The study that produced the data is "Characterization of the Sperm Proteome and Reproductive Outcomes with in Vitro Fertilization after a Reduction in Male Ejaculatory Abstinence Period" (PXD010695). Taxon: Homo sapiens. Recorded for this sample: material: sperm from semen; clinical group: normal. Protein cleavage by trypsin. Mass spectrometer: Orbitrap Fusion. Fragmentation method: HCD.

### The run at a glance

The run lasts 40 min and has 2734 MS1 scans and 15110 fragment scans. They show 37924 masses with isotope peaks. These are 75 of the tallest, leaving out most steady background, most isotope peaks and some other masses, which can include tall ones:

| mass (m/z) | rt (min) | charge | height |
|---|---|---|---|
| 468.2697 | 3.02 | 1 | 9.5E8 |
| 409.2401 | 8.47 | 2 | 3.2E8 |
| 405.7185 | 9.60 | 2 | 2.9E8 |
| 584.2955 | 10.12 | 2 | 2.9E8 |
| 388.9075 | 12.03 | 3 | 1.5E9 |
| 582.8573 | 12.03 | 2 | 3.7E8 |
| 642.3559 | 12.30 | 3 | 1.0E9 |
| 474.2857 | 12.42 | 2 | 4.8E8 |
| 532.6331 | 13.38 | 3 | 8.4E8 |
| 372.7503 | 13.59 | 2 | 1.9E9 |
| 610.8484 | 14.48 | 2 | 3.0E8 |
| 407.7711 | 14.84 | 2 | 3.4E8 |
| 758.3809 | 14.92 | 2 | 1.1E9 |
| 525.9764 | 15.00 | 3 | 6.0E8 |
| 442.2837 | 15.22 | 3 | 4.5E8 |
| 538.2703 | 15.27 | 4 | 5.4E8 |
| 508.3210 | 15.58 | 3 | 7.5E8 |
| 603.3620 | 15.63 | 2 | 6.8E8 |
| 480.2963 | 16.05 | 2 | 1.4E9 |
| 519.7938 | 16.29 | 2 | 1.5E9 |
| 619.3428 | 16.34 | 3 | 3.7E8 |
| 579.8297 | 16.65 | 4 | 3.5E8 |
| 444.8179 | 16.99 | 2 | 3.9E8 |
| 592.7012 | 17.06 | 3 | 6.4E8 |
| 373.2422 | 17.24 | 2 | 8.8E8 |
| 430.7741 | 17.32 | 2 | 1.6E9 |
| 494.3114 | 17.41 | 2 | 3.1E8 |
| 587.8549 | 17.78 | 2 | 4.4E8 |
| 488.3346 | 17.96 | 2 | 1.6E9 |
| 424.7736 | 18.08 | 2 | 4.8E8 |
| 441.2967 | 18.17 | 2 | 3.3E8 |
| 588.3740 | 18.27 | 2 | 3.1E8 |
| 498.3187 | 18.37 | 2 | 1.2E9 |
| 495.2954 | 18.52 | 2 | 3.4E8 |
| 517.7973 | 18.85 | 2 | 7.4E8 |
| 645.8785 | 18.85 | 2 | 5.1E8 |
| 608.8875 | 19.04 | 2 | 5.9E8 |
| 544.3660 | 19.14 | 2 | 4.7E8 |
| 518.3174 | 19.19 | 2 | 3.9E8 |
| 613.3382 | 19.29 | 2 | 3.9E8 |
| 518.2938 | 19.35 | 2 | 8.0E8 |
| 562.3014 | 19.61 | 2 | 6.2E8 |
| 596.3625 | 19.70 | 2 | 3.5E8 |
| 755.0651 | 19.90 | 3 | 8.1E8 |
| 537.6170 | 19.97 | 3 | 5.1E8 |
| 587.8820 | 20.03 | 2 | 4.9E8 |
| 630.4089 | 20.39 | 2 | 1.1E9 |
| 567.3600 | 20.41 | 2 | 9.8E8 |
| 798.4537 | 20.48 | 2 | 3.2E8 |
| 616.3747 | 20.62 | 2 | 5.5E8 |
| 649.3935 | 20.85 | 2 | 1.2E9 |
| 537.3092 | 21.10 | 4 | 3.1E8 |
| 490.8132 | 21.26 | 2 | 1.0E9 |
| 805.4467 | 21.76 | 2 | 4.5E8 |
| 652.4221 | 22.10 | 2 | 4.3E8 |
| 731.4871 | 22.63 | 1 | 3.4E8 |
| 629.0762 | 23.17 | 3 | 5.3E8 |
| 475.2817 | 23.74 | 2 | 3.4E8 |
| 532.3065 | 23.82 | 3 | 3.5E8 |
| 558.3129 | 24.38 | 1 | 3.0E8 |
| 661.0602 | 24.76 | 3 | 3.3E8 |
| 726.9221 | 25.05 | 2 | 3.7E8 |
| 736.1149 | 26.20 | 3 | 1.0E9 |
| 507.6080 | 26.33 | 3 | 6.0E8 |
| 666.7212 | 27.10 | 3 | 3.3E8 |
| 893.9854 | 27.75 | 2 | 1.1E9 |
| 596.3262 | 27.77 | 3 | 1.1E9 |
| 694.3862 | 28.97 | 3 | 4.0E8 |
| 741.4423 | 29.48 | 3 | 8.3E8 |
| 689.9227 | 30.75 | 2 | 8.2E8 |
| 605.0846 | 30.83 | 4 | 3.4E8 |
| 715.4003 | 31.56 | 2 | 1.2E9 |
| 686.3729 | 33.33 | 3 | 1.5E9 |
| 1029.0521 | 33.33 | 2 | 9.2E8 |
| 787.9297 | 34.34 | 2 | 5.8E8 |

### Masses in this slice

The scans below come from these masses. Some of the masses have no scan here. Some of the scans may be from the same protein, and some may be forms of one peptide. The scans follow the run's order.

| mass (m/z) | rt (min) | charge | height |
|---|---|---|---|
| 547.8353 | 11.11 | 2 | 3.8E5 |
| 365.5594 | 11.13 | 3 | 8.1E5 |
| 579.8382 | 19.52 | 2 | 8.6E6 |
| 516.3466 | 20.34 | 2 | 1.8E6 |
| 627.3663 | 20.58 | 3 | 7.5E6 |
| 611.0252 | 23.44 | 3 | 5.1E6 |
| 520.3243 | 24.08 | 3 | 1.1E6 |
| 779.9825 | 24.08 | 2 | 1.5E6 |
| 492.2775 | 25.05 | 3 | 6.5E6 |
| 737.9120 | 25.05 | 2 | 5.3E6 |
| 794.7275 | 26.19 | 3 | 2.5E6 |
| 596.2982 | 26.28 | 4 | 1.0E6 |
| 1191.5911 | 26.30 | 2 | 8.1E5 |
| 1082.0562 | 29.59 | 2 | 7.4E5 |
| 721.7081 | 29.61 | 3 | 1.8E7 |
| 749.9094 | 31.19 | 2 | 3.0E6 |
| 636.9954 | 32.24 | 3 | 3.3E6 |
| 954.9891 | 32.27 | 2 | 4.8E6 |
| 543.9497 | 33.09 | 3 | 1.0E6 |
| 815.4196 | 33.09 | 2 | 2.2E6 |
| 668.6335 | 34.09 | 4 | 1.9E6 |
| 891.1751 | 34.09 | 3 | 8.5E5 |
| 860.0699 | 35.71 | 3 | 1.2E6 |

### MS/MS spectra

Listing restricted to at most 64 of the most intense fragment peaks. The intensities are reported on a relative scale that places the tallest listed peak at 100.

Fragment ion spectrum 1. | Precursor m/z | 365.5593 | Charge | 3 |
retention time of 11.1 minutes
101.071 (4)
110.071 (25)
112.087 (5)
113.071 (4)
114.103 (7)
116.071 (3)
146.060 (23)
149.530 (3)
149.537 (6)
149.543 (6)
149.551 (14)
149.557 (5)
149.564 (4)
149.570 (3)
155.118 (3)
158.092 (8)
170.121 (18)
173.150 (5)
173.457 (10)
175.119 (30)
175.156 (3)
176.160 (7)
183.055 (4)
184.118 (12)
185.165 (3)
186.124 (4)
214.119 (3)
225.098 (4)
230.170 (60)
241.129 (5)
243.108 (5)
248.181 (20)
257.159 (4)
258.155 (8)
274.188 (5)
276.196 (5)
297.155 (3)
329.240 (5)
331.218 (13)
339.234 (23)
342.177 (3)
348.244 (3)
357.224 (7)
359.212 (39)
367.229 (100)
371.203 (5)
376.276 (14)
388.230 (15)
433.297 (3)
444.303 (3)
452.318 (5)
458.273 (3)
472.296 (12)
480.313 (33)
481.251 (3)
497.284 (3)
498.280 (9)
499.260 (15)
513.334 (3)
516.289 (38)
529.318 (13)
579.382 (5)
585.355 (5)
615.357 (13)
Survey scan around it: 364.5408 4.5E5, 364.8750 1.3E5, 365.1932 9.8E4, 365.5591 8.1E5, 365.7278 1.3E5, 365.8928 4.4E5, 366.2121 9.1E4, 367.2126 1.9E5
Peptide call: (tmt)-HLVQNVR
Estimated probability: 99%
Close rivals: nothing close
Source protein: Heparan-sulfate 6-O-sulfotransferase 1 (HS6ST1, O60243)
Peak annotations: Q immonium = 101.071, H immonium = 110.071, R-NH3 immonium = 112.087, y1-NH3 = 158.092, y1 = 175.119, b1++ = 184.118, int(NV-CO) = 186.124, int(NV) = 214.119, intact tag = 230.170, int(QN) = 243.108, y2-NH3 = 257.159, y2 = 274.188, a1 = 339.234, int(VQN) = 342.177, b1 = 367.229, y3-NH3 = 371.203, y3 = 388.230, a2 = 452.318, b2 = 480.313, y4-H2O = 498.280, y4-NH3 = 499.260, y4 = 516.289, b3 = 579.382, y5 = 615.357

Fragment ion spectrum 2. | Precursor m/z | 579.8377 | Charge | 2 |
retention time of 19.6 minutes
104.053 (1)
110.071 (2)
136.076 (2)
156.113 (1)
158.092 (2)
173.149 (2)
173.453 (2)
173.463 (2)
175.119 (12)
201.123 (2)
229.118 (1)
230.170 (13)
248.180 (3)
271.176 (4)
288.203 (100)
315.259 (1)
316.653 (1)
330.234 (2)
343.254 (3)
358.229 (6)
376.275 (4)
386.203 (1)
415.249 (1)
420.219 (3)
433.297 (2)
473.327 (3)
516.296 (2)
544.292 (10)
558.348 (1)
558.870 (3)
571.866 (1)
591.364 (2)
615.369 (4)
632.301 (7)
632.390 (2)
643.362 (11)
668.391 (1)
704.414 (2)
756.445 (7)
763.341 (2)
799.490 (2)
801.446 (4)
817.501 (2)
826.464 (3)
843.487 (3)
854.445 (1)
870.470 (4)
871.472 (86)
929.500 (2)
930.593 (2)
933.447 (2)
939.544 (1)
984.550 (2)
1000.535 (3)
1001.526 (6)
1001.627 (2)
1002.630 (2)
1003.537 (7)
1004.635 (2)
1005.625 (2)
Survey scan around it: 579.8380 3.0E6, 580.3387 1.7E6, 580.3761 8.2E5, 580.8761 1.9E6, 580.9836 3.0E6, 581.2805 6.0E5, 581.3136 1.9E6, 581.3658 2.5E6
Peptide call: (tmt)-QGEVIDIR
Estimated probability: 99%
Close rivals: nothing close
Source protein: UBX domain-containing protein 11 (UBXN11, Q5T124)
Peak annotations: y1-NH3 = 158.092, y1 = 175.119, int(EV-CO) = 201.123, int(EV) = 229.118, intact tag = 230.170, y2-NH3 = 271.176, y2 = 288.203, a1 = 330.234, b1 = 358.229, y3-NH3 = 386.203, b2 = 415.249, a3 = 516.296, b3 = 544.292, a4 = 615.369, b4 = 643.362, b5 = 756.445, y7 = 801.446, b6-NH3 = 854.445, b6 = 871.472, b7 = 984.550

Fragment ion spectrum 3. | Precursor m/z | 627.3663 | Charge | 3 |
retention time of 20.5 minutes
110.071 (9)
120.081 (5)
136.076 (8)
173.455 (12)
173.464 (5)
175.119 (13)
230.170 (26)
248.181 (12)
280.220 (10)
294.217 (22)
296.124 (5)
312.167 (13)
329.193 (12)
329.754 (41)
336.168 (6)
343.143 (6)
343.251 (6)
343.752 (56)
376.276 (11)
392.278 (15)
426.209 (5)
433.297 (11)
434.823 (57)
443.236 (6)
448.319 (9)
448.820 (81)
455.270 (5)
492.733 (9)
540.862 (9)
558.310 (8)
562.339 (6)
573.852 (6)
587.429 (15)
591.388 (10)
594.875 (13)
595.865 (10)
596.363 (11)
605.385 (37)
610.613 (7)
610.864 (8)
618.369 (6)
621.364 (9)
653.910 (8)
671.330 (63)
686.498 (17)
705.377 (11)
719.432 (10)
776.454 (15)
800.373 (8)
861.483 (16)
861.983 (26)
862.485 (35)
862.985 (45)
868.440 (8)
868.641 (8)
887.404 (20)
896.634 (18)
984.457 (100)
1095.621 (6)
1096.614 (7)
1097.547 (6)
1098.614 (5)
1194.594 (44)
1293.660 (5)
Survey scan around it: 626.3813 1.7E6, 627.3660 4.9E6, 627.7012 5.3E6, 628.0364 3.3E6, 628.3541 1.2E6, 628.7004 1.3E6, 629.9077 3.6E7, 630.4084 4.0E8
Peptide call: (tmt)-K(tmt)VPLPSEPMNPGR
Estimated probability: 99%
Close rivals: nothing close
Source protein: UBX domain-containing protein 11 (UBXN11, Q5T124)
Peak annotations: y1 = 175.119, intact tag = 230.170, b1++ = 294.217, y3-NH3 = 312.167, y3 = 329.193, y6++ = 336.168, int(PMN) = 343.143, b2++ = 343.752, b3++ = 392.278, y4-NH3 = 426.209, y4 = 443.236, b4++ = 448.820, y9++ = 492.733, b6++ = 540.862, b1 = 587.429, b7++ = 605.385, precursor-H2O+++ = 621.364, b8++ = 653.910, y6 = 671.330, b2 = 686.498, b9++ = 719.432, b10++ = 776.454, y7 = 800.373, a4 = 868.641, y8 = 887.404, b4 = 896.634, y9 = 984.457, y10 = 1097.547, y11 = 1194.594, y12 = 1293.660

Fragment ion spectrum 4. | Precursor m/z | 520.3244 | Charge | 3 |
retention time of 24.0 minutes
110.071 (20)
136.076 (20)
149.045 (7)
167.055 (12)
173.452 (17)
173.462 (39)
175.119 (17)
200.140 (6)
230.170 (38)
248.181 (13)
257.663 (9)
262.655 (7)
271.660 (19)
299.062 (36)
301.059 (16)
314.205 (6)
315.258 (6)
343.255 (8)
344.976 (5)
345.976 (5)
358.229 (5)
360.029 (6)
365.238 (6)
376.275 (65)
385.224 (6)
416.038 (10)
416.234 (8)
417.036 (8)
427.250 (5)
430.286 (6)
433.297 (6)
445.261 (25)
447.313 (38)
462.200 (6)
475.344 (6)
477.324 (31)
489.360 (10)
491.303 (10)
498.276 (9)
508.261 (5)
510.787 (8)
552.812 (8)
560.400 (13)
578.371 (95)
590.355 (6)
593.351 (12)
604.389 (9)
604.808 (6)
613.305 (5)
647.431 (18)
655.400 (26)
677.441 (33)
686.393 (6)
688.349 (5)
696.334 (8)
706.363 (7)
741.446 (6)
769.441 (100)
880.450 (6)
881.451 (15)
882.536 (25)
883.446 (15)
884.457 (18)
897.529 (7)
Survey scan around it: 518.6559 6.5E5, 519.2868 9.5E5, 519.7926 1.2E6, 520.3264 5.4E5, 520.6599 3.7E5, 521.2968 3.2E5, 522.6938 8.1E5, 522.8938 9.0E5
Peptide call: (tmt)-QSPINIVTTK(tmt)
Estimated probability: 99%
Close rivals: nothing close
Source protein: Carbonic anhydrase 4 (CA4, P22748)
Peak annotations: intact tag = 230.170, b1 = 358.229, y1 = 376.275, b2-H2O = 427.250, b2 = 445.261, y2 = 477.324, y3 = 578.371, b4 = 655.400, y4 = 677.441, a5 = 741.446, b5 = 769.441

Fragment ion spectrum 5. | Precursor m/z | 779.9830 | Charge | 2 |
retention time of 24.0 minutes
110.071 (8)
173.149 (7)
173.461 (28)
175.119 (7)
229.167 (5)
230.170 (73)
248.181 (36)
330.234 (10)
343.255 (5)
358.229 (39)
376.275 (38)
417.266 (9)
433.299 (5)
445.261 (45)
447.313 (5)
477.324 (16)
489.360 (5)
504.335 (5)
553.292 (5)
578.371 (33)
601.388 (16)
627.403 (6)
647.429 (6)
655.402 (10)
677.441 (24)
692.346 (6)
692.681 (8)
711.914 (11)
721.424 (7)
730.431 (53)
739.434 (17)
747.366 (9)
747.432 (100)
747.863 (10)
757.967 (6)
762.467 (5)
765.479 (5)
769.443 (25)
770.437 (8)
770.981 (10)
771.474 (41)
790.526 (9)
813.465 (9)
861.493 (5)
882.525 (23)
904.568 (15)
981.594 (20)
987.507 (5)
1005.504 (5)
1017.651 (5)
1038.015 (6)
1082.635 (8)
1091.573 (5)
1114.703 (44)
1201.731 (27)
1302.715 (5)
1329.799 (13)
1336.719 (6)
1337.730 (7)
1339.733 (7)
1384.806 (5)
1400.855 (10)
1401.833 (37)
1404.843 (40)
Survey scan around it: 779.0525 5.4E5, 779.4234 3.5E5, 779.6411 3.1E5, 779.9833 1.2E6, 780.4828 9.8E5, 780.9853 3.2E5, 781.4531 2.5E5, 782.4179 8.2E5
Same neutral mass as scan 4, in a different charge state and at about the same time. Recurring here: scan 4's b1, b2, b4, b5, y1, y2, y3 and y4.
Peptide call: (tmt)-QSPINIVTTK(tmt)
Estimated probability: 99%
Close rivals: nothing close
Source protein: Carbonic anhydrase 4 (CA4, P22748)
Peak annotations: intact tag = 230.170, a1 = 330.234, b1 = 358.229, y1 = 376.275, a2 = 417.266, b2 = 445.261, y2 = 477.324, y3 = 578.371, a4 = 627.403, b4 = 655.402, y4 = 677.441, b5 = 769.443, precursor-H2O++ = 770.981, precursor-NH3++ = 771.474, y5 = 790.526, b6 = 882.525, y6 = 904.568, b7 = 981.594, y7 = 1017.651, b8 = 1082.635, y8 = 1114.703, y9 = 1201.731

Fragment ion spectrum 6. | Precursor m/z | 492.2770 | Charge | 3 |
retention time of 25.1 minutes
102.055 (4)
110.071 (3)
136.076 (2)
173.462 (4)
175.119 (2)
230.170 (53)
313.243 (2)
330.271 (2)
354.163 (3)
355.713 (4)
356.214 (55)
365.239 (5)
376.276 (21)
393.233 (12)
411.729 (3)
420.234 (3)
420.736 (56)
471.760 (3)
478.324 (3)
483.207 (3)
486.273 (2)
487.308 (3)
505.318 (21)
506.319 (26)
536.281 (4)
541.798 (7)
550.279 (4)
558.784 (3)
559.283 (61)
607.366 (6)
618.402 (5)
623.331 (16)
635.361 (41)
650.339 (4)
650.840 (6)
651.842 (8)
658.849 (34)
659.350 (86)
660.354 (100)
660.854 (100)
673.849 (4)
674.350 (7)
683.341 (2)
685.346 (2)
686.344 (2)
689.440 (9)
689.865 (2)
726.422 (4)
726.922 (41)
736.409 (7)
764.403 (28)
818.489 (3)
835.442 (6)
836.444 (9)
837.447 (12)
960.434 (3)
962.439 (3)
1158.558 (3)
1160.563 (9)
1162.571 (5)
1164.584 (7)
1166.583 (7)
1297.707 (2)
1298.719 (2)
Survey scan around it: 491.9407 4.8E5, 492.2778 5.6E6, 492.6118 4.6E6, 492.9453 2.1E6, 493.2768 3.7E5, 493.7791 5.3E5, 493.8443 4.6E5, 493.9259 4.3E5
Peptide call: (tmt)-YIEEAIEK(tmt), carrying a sodium ion in place of a proton (+21.982 Da) at an undetermined site
Estimated probability: 90%
Close rivals: nothing close
Source protein: Glutamine synthetase (GLUL, P15104)
Peak annotations: E immonium = 102.055, Y immonium = 136.076, intact tag = 230.170, a1 = 365.239, y1 = 376.276, b1 = 393.233, y5-H2O++ = 411.729, y5++ = 420.736, a2 = 478.324, precursor-H2O+++ = 486.273, y2-H2O = 487.308, y2 = 505.318, b2 = 506.319, y7++ = 541.798, a3 = 607.366, y3 = 618.402, b3 = 635.361, y4 = 689.440

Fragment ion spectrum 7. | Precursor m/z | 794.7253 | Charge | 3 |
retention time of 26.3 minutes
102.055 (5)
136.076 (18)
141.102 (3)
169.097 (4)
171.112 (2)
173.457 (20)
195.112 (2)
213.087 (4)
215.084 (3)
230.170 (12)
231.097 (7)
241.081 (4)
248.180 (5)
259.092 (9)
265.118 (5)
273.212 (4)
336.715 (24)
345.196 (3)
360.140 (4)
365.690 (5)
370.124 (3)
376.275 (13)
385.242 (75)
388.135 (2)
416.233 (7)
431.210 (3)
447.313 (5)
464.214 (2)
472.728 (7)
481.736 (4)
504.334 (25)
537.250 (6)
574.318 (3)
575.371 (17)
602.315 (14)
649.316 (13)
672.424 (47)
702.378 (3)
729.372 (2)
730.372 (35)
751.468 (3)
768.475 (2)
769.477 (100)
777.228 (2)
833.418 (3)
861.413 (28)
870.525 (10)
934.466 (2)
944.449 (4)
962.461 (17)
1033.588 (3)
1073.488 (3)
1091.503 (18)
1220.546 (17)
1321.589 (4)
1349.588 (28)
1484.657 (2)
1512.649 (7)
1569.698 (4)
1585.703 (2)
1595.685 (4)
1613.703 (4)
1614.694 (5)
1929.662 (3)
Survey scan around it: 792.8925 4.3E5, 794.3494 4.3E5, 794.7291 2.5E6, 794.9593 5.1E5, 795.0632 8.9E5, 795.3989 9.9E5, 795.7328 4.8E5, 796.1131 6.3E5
Peptide call: (tmt)-DAWQMTEEEYTPPAGAK(tmt)
Estimated probability: 99%
Close rivals: nothing close
Source protein: Proteasome adapter and scaffold protein ECM29 (ECPAS, Q5VYK3)
Peak annotations: E immonium = 102.055, Y immonium = 136.076, int(PA-CO) = 141.102, int(PA) = 169.097, int(PP) = 195.112, int(TE-H2O) = 213.087, intact tag = 230.170, int(TE) = 231.097, int(EE-H2O) = 241.081, int(EE) = 259.092, int(YT) = 265.118, y5++ = 336.715, b1 = 345.196, int(TEE) = 360.140, int(EEE-H2O) = 370.124, y1 = 376.275, y6++ = 385.242, int(EEE) = 388.135, b2 = 416.233, y2 = 447.313, y3 = 504.334, a3 = 574.318, y4 = 575.371, b3 = 602.315, y5 = 672.424, a4 = 702.378, b4 = 730.372, y6 = 769.477, a5 = 833.418, b5 = 861.413, y7 = 870.525, a6 = 934.466, b6-H2O = 944.449, b6 = 962.461, y8 = 1033.588, b7-H2O = 1073.488, b7 = 1091.503, b8 = 1220.546, a9 = 1321.589, b9 = 1349.588, a10 = 1484.657, b10 = 1512.649, a11 = 1585.703, b11-H2O = 1595.685, b11 = 1613.703, b11 isotope = 1614.694

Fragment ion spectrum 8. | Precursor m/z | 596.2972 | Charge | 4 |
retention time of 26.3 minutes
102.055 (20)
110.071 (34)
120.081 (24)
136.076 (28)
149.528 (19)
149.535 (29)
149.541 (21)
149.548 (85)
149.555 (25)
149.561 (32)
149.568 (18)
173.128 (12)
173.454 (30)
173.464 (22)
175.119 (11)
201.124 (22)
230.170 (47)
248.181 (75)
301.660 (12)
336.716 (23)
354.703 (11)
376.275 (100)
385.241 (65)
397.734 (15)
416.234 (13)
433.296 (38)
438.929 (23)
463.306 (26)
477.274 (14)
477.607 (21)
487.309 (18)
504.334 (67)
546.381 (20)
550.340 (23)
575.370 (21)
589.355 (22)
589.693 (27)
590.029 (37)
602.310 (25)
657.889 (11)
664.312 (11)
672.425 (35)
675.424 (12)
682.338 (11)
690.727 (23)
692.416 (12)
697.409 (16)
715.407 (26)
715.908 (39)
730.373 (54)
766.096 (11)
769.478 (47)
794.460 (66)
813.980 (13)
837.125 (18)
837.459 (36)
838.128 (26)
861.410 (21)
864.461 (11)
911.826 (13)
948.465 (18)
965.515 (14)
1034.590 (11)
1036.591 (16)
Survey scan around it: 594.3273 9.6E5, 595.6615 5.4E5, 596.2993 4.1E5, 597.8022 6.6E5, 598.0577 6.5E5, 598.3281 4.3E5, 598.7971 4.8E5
Same neutral mass as scan 7, in a different charge state and at about the same time. Recurring here: that scan's b5, y1, y3, y4, y5, y5++, y6 and y6++.
Peptide call: (tmt)-DAWQMTEEEYTPPAGAK(tmt)
Estimated probability: 98%
Close rivals: nothing close
Source protein: Proteasome adapter and scaffold protein ECM29 (ECPAS, Q5VYK3)
Peak annotations: E immonium = 102.055, Y immonium = 136.076, intact tag = 230.170, y5++ = 336.716, y1 = 376.275, y6++ = 385.241, b2 = 416.234, y3-NH3 = 487.309, y3 = 504.334, y4 = 575.370, b3 = 602.310, y5 = 672.425, b4 = 730.373, y6 = 769.478, b5 = 861.410

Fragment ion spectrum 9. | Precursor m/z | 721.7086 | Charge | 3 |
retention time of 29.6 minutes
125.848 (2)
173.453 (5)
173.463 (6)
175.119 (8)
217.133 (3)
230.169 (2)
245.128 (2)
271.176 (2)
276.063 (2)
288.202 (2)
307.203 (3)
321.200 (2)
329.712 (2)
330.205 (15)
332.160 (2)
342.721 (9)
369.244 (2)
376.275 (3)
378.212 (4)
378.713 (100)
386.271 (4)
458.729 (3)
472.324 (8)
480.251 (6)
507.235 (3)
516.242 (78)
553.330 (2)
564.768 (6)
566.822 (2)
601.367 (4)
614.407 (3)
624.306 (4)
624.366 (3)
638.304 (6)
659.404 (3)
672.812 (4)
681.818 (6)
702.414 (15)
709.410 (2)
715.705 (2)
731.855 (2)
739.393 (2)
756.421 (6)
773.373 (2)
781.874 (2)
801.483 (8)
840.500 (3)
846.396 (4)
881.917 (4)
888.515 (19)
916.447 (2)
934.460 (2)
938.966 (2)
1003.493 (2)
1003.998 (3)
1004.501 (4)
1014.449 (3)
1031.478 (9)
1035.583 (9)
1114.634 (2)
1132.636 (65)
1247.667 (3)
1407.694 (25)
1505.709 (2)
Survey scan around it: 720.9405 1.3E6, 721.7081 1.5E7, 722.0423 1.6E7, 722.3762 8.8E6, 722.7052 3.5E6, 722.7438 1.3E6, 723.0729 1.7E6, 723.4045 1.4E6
Peptide call: (tmt)-RPSAN(deam)C(cam)DPFSVTEALIR
Estimated probability: 99%
Close rivals: nothing close
Source protein: Glutamine synthetase (GLUL, P15104)
Peak annotations: y1 = 175.119, int(PF-CO) = 217.133, intact tag = 230.169, int(PF) = 245.128, y2-NH3 = 271.176, int(N(deam)C(cam)) = 276.063, y2 = 288.202, b4++ = 321.200, int(PFS) = 332.160, b5++ = 378.713, b1 = 386.271, b6++ = 458.729, y4 = 472.324, b7-H2O++ = 507.235, b7++ = 516.242, b3-NH3 = 553.330, b8++ = 564.768, y10++ = 566.822, y5 = 601.367, b4-NH3 = 624.366, b9++ = 638.304, b10-H2O++ = 672.812, b10++ = 681.818, y6 = 702.414, precursor-H2O+++ = 715.705, b5-NH3 = 739.393, b5 = 756.421, b12++ = 781.874, y7 = 801.483, b13++ = 846.396, b14++ = 881.917, y8 = 888.515, b6 = 916.447, b7-NH3 = 1014.449, b7 = 1031.478, y9 = 1035.583, y10-H2O = 1114.634, y10 = 1132.636, y11 = 1247.667, y12 = 1407.694

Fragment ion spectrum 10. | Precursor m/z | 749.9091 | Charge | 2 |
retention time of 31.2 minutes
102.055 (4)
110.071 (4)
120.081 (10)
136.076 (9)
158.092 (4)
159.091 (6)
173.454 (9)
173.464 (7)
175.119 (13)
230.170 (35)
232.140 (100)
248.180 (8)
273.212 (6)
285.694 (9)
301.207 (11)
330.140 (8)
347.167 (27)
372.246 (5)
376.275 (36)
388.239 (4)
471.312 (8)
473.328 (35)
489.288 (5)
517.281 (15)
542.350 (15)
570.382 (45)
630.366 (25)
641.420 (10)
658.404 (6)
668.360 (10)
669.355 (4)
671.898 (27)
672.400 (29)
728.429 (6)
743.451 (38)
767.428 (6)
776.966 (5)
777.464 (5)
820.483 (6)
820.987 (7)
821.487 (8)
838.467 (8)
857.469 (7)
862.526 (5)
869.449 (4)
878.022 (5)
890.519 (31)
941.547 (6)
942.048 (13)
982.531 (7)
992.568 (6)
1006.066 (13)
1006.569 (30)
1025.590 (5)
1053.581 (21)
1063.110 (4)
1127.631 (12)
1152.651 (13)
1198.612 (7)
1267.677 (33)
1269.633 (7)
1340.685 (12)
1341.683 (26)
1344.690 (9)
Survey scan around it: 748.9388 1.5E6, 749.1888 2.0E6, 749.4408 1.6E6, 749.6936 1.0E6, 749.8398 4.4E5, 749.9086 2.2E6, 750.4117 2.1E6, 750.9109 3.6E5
Peptide call: not identified
Seems to contain ions of: (tmt)-AAVAWEAGK(tmt)PLSIEEIEVAPPK(tmt) (4+, m/z 748.94): b2 = 372.246, y1 = 376.275, b3 = 471.312, y2 = 473.328, b4 = 542.350, y3 = 570.382, y4 = 641.420, b5 = 728.429, b6 = 857.469

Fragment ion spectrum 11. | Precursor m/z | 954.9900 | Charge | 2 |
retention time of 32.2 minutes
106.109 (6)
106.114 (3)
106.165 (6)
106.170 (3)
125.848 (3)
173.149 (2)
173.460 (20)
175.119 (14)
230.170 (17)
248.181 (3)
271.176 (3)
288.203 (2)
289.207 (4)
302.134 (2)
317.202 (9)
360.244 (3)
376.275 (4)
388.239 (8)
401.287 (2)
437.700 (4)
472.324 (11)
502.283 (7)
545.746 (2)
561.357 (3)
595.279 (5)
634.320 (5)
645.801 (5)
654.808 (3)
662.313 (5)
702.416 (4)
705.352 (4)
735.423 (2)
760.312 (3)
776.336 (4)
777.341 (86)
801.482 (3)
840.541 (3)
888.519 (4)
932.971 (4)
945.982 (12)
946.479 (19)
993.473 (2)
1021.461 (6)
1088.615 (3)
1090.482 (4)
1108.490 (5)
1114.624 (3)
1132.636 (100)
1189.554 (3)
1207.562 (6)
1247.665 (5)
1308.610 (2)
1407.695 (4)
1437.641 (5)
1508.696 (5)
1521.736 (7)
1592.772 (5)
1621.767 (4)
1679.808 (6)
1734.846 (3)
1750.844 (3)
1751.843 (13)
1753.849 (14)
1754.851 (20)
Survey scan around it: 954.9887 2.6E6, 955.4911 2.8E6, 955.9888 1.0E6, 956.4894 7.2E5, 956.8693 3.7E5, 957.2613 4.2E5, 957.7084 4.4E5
Against scan 9, the neutral mass is about 254.14 Da lighter. Recurring here: that scan's y2, y4, y6, y7, y8, y10, y11 and y12. Shifted by that mass: that scan's b5 to 502.283 (b3 here), b6 to 662.313 (b4 here), b7 to 777.341 (b5 here).
Peptide call: (tmt)-SANC(cam)DPFSVTEALIR
Estimated probability: 99%
Close rivals: nothing close
Source protein: Glutamine synthetase (GLUL, P15104)
Peak annotations: y1 = 175.119, intact tag = 230.170, y2-NH3 = 271.176, y2 = 288.203, a1 = 289.207, int(TEA) = 302.134, b1 = 317.202, a2 = 360.244, b2 = 388.239, y3 = 401.287, y4 = 472.324, b3 = 502.283, a4 = 634.320, b4 = 662.313, y6 = 702.416, b5-NH3 = 760.312, b5 = 777.341, y7 = 801.482, y8 = 888.519, precursor-H2O++ = 945.982, precursor-NH3++ = 946.479, a7 = 993.473, b7 = 1021.461, b8-H2O = 1090.482, b8 = 1108.490, y10-H2O = 1114.624, y10 = 1132.636, b9-H2O = 1189.554, b9 = 1207.562, y11 = 1247.665, b10 = 1308.610, y12 = 1407.695, b11 = 1437.641, b12 = 1508.696, y13 = 1521.736, y14 = 1592.772, b13 = 1621.767, b14 = 1734.846

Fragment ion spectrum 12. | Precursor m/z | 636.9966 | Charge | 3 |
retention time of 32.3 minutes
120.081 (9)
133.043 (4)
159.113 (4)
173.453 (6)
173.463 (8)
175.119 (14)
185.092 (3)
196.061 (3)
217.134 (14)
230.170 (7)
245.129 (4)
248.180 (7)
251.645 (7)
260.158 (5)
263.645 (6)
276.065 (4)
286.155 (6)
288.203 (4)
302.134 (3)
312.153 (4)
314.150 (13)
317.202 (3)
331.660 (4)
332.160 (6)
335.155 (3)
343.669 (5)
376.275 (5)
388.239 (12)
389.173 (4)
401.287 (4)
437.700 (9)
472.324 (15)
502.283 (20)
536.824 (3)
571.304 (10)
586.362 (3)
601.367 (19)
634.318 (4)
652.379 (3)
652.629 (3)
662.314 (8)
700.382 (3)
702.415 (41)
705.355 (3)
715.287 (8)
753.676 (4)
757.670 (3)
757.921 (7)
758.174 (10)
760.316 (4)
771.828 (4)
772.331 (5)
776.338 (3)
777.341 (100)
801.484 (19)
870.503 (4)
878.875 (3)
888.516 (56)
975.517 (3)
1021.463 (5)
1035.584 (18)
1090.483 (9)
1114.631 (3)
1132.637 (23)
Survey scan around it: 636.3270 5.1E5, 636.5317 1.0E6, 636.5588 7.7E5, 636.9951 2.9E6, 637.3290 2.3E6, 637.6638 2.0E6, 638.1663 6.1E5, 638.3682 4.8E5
Same neutral mass as scan 11, in a different charge state and at about the same time. Recurring here: that scan's y1, y2, y3, y4, y6, y7, y8 and y10.
Peptide call: (tmt)-SANC(cam)DPFSVTEALIR
Estimated probability: 99%
Close rivals: nothing close
Source protein: Glutamine synthetase (GLUL, P15104)
Peak annotations: F immonium = 120.081, C(cam) immonium = 133.043, y1 = 175.119, int(PF-CO) = 217.134, intact tag = 230.170, int(PF) = 245.129, int(C(cam)D) = 276.065, y2 = 288.203, int(TEA) = 302.134, int(PFS-H2O) = 314.150, b1 = 317.202, int(PFS) = 332.160, b2 = 388.239, y3 = 401.287, y4 = 472.324, b3 = 502.283, y5 = 601.367, a4 = 634.318, b4 = 662.314, y6 = 702.415, b5-NH3 = 760.316, b5 = 777.341, y7 = 801.484, y8-H2O = 870.503, y8 = 888.516, b7 = 1021.463, y9 = 1035.584, b8-H2O = 1090.483, y10-H2O = 1114.631, y10 = 1132.637

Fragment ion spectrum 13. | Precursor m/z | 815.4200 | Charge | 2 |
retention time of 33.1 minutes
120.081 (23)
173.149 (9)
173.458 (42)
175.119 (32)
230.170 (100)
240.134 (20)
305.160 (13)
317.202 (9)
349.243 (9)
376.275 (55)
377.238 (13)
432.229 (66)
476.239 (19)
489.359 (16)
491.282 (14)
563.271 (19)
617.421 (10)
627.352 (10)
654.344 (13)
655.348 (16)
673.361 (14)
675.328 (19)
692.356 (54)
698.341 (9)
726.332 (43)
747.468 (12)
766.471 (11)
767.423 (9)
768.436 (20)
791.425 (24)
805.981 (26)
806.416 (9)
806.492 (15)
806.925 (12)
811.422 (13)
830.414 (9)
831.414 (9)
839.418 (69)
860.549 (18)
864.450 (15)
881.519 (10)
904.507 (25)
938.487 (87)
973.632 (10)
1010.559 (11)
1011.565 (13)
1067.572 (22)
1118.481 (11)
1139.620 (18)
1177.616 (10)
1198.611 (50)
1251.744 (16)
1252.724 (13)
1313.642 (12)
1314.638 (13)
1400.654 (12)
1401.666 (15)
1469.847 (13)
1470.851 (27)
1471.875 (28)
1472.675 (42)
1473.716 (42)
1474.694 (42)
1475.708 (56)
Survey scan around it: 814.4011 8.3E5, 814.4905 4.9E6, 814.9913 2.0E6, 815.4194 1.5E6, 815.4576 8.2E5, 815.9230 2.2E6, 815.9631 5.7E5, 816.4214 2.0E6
Peptide call: (tmt)-SDMYLVPAAMFR
Estimated probability: 99%
Close rivals: nothing close
Source protein: Glutamine synthetase (GLUL, P15104)
Peak annotations: F immonium = 120.081, y1 = 175.119, intact tag = 230.170, int(PAA) = 240.134, y2-NH3 = 305.160, b1 = 317.202, b2 = 432.229, b3 = 563.271, y6-NH3 = 675.328, y6 = 692.356, a4 = 698.341, b4 = 726.332, y7 = 791.425, precursor-H2O++ = 806.416, precursor-H2O++ isotope = 806.925, a5 = 811.422, b5 = 839.418, y8 = 904.507, b6 = 938.487, y9 = 1067.572, b9 = 1177.616, y10 = 1198.611, y11 = 1313.642, y11 isotope = 1314.638

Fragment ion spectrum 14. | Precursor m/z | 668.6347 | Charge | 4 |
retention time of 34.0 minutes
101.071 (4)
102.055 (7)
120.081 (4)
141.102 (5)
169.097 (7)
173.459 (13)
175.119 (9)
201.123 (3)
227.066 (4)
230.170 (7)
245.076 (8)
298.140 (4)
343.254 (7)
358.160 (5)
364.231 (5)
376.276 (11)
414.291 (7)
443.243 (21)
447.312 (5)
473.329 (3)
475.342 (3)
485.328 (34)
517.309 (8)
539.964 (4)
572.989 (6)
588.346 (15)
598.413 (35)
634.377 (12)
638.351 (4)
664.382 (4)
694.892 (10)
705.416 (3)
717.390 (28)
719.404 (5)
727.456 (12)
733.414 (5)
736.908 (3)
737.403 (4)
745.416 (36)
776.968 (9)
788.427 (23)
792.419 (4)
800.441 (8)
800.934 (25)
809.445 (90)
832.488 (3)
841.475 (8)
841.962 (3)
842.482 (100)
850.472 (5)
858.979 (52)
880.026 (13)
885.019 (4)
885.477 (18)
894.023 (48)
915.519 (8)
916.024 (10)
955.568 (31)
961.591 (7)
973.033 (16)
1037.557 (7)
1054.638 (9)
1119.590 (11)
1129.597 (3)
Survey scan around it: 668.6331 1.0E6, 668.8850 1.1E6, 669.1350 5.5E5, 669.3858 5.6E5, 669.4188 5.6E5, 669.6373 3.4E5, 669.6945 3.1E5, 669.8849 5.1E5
Peptide call: (tmt)-IAALEDLVQTLRPHPAEATLQR
Estimated probability: 99%
Close rivals: nothing close
Source protein: UBX domain-containing protein 11 (UBXN11, Q5T124)
Peak annotations: Q immonium = 101.071, E immonium = 102.055, int(PA-CO) = 141.102, int(PA) = 169.097, y1 = 175.119, int(ED-H2O) = 227.066, intact tag = 230.170, int(ED) = 245.076, int(PAE) = 298.140, b1 = 343.254, int(LED) = 358.160, b2 = 414.291, y8++ = 443.243, b3 = 485.328, y4 = 517.309, y14+++ = 539.964, y15+++ = 572.989, y5 = 588.346, b4 = 598.413, y11++ = 638.351, precursor-NH3++++ = 664.382, y12++ = 694.892, y6 = 717.390, b5 = 727.456, y13-NH3++ = 736.908, y13-NH3++ isotope = 737.403, y13++ = 745.416, b12++ = 776.968, y7 = 788.427, y14-H2O++ = 800.441, y14-NH3++ = 800.934, y14++ = 809.445, b6 = 842.482, y15-NH3++ = 850.472, y15++ = 858.979, b14-H2O++ = 885.019, y8 = 885.477, b14++ = 894.023, y16++ = 915.519, y16++ isotope = 916.024, b7 = 955.568, y17++ = 973.033, y18++ = 1037.557, b8 = 1054.638, y10 = 1119.590

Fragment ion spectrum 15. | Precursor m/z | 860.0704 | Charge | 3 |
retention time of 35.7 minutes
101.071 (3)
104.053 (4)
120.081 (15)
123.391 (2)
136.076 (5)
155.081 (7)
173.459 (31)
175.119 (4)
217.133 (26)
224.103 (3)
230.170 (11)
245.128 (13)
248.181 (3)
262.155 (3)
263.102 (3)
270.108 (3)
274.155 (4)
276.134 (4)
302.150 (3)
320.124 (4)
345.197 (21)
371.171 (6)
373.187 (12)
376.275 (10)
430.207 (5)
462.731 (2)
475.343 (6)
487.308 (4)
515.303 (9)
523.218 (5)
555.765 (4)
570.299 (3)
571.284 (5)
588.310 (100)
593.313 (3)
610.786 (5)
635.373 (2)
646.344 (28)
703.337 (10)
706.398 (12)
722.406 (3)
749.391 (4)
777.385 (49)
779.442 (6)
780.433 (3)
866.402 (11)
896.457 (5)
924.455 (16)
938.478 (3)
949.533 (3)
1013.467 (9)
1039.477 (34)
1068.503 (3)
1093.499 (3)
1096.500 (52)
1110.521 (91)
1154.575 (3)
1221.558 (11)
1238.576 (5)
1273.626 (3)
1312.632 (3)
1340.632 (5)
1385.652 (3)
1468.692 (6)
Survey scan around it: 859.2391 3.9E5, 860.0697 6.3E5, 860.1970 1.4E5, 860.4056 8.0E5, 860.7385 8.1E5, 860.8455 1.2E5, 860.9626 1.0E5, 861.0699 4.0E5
Peptide call: (tmt)-N(deam)GIMMFDGPFQPFYDPSTQR
Estimated probability: 99%
Close rivals: nothing close
Source protein: UBX domain-containing protein 11 (UBXN11, Q5T124)
Peak annotations: Q immonium = 101.071, M immonium = 104.053, F immonium = 120.081, Y immonium = 136.076, int(GP) = 155.081, y1 = 175.119, int(PF-CO) = 217.133, intact tag = 230.170, int(PF) = 245.128, int(FD) = 263.102, int(DGP) = 270.108, int(FQ) = 276.134, int(GPF) = 302.150, int(FDG) = 320.124, b1 = 345.197, int(PFQ) = 373.187, int(GPFQ) = 430.207, a3 = 487.308, b3 = 515.303, int(PFYD) = 523.218, y9++ = 555.765, y5-H2O = 570.299, y5-NH3 = 571.284, y5 = 588.310, y10-H2O++ = 610.786, b4 = 646.344, y6 = 703.337, a5 = 749.391, b5 = 777.385, y7 = 866.402, a6 = 896.457, b6 = 924.455, y8 = 1013.467, b7 = 1039.477, a8 = 1068.503, y9-NH3 = 1093.499, b8 = 1096.500, y9 = 1110.521, y10-NH3 = 1221.558, y10 = 1238.576, a10 = 1312.632, b10 = 1340.632, y11 = 1385.652, b11 = 1468.692

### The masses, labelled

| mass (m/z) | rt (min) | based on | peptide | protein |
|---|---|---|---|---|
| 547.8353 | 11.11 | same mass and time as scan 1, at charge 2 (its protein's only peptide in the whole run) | (tmt)-HLVQNVR | HS6ST1 (rests on one peptide) |
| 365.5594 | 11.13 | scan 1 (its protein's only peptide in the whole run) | (tmt)-HLVQNVR | HS6ST1 (rests on one peptide) |
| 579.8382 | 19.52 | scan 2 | (tmt)-QGEVIDIR | UBXN11 |
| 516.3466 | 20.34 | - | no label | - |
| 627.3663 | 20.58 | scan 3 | (tmt)-K(tmt)VPLPSEPMNPGR | UBXN11 |
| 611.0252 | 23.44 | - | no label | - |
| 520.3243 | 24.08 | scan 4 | (tmt)-QSPINIVTTK(tmt) | CA4 |
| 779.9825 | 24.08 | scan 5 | (tmt)-QSPINIVTTK(tmt) | CA4 |
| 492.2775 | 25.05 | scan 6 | (tmt)-YIEEAIEK(tmt) and a sodium ion in place of a proton (+21.982 Da), position not fixed by the fragments | GLUL |
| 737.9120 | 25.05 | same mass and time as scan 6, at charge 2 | (tmt)-YIEEAIEK(tmt) plus a sodium ion in place of a proton (+21.982 Da), site not determined | GLUL |
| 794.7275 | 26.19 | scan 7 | (tmt)-DAWQMTEEEYTPPAGAK(tmt) | ECPAS |
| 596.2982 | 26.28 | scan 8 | (tmt)-DAWQMTEEEYTPPAGAK(tmt) | ECPAS |
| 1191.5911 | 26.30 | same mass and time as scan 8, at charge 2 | (tmt)-DAWQMTEEEYTPPAGAK(tmt) | ECPAS |
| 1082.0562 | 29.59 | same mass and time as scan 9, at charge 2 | (tmt)-RPSAN(deam)C(cam)DPFSVTEALIR | GLUL |
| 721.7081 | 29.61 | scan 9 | (tmt)-RPSAN(deam)C(cam)DPFSVTEALIR | GLUL |
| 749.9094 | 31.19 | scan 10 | no label | - |
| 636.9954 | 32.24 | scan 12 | (tmt)-SANC(cam)DPFSVTEALIR | GLUL |
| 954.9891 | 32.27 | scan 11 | (tmt)-SANC(cam)DPFSVTEALIR | GLUL |
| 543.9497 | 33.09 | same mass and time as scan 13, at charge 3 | (tmt)-SDMYLVPAAMFR | GLUL |
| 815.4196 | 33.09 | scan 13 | (tmt)-SDMYLVPAAMFR | GLUL |
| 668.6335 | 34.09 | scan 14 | (tmt)-IAALEDLVQTLRPHPAEATLQR | UBXN11 |
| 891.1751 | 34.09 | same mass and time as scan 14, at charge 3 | (tmt)-IAALEDLVQTLRPHPAEATLQR | UBXN11 |
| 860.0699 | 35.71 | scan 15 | (tmt)-N(deam)GIMMFDGPFQPFYDPSTQR | UBXN11 |

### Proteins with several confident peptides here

- Scans 2, 3, 14 and 15: 4 peptides of UBX domain-containing protein 11 (UBXN11, Q5T124). These scans cover residues 13-25, 104-125, 240-259 and 344-351 of its 520 residues.
- Scans 6, 9, 11, 12 and 13: 4 peptides of Glutamine synthetase (GLUL, P15104). These scans cover residues 75-86, 269-276 and 341-357 of its 373 residues.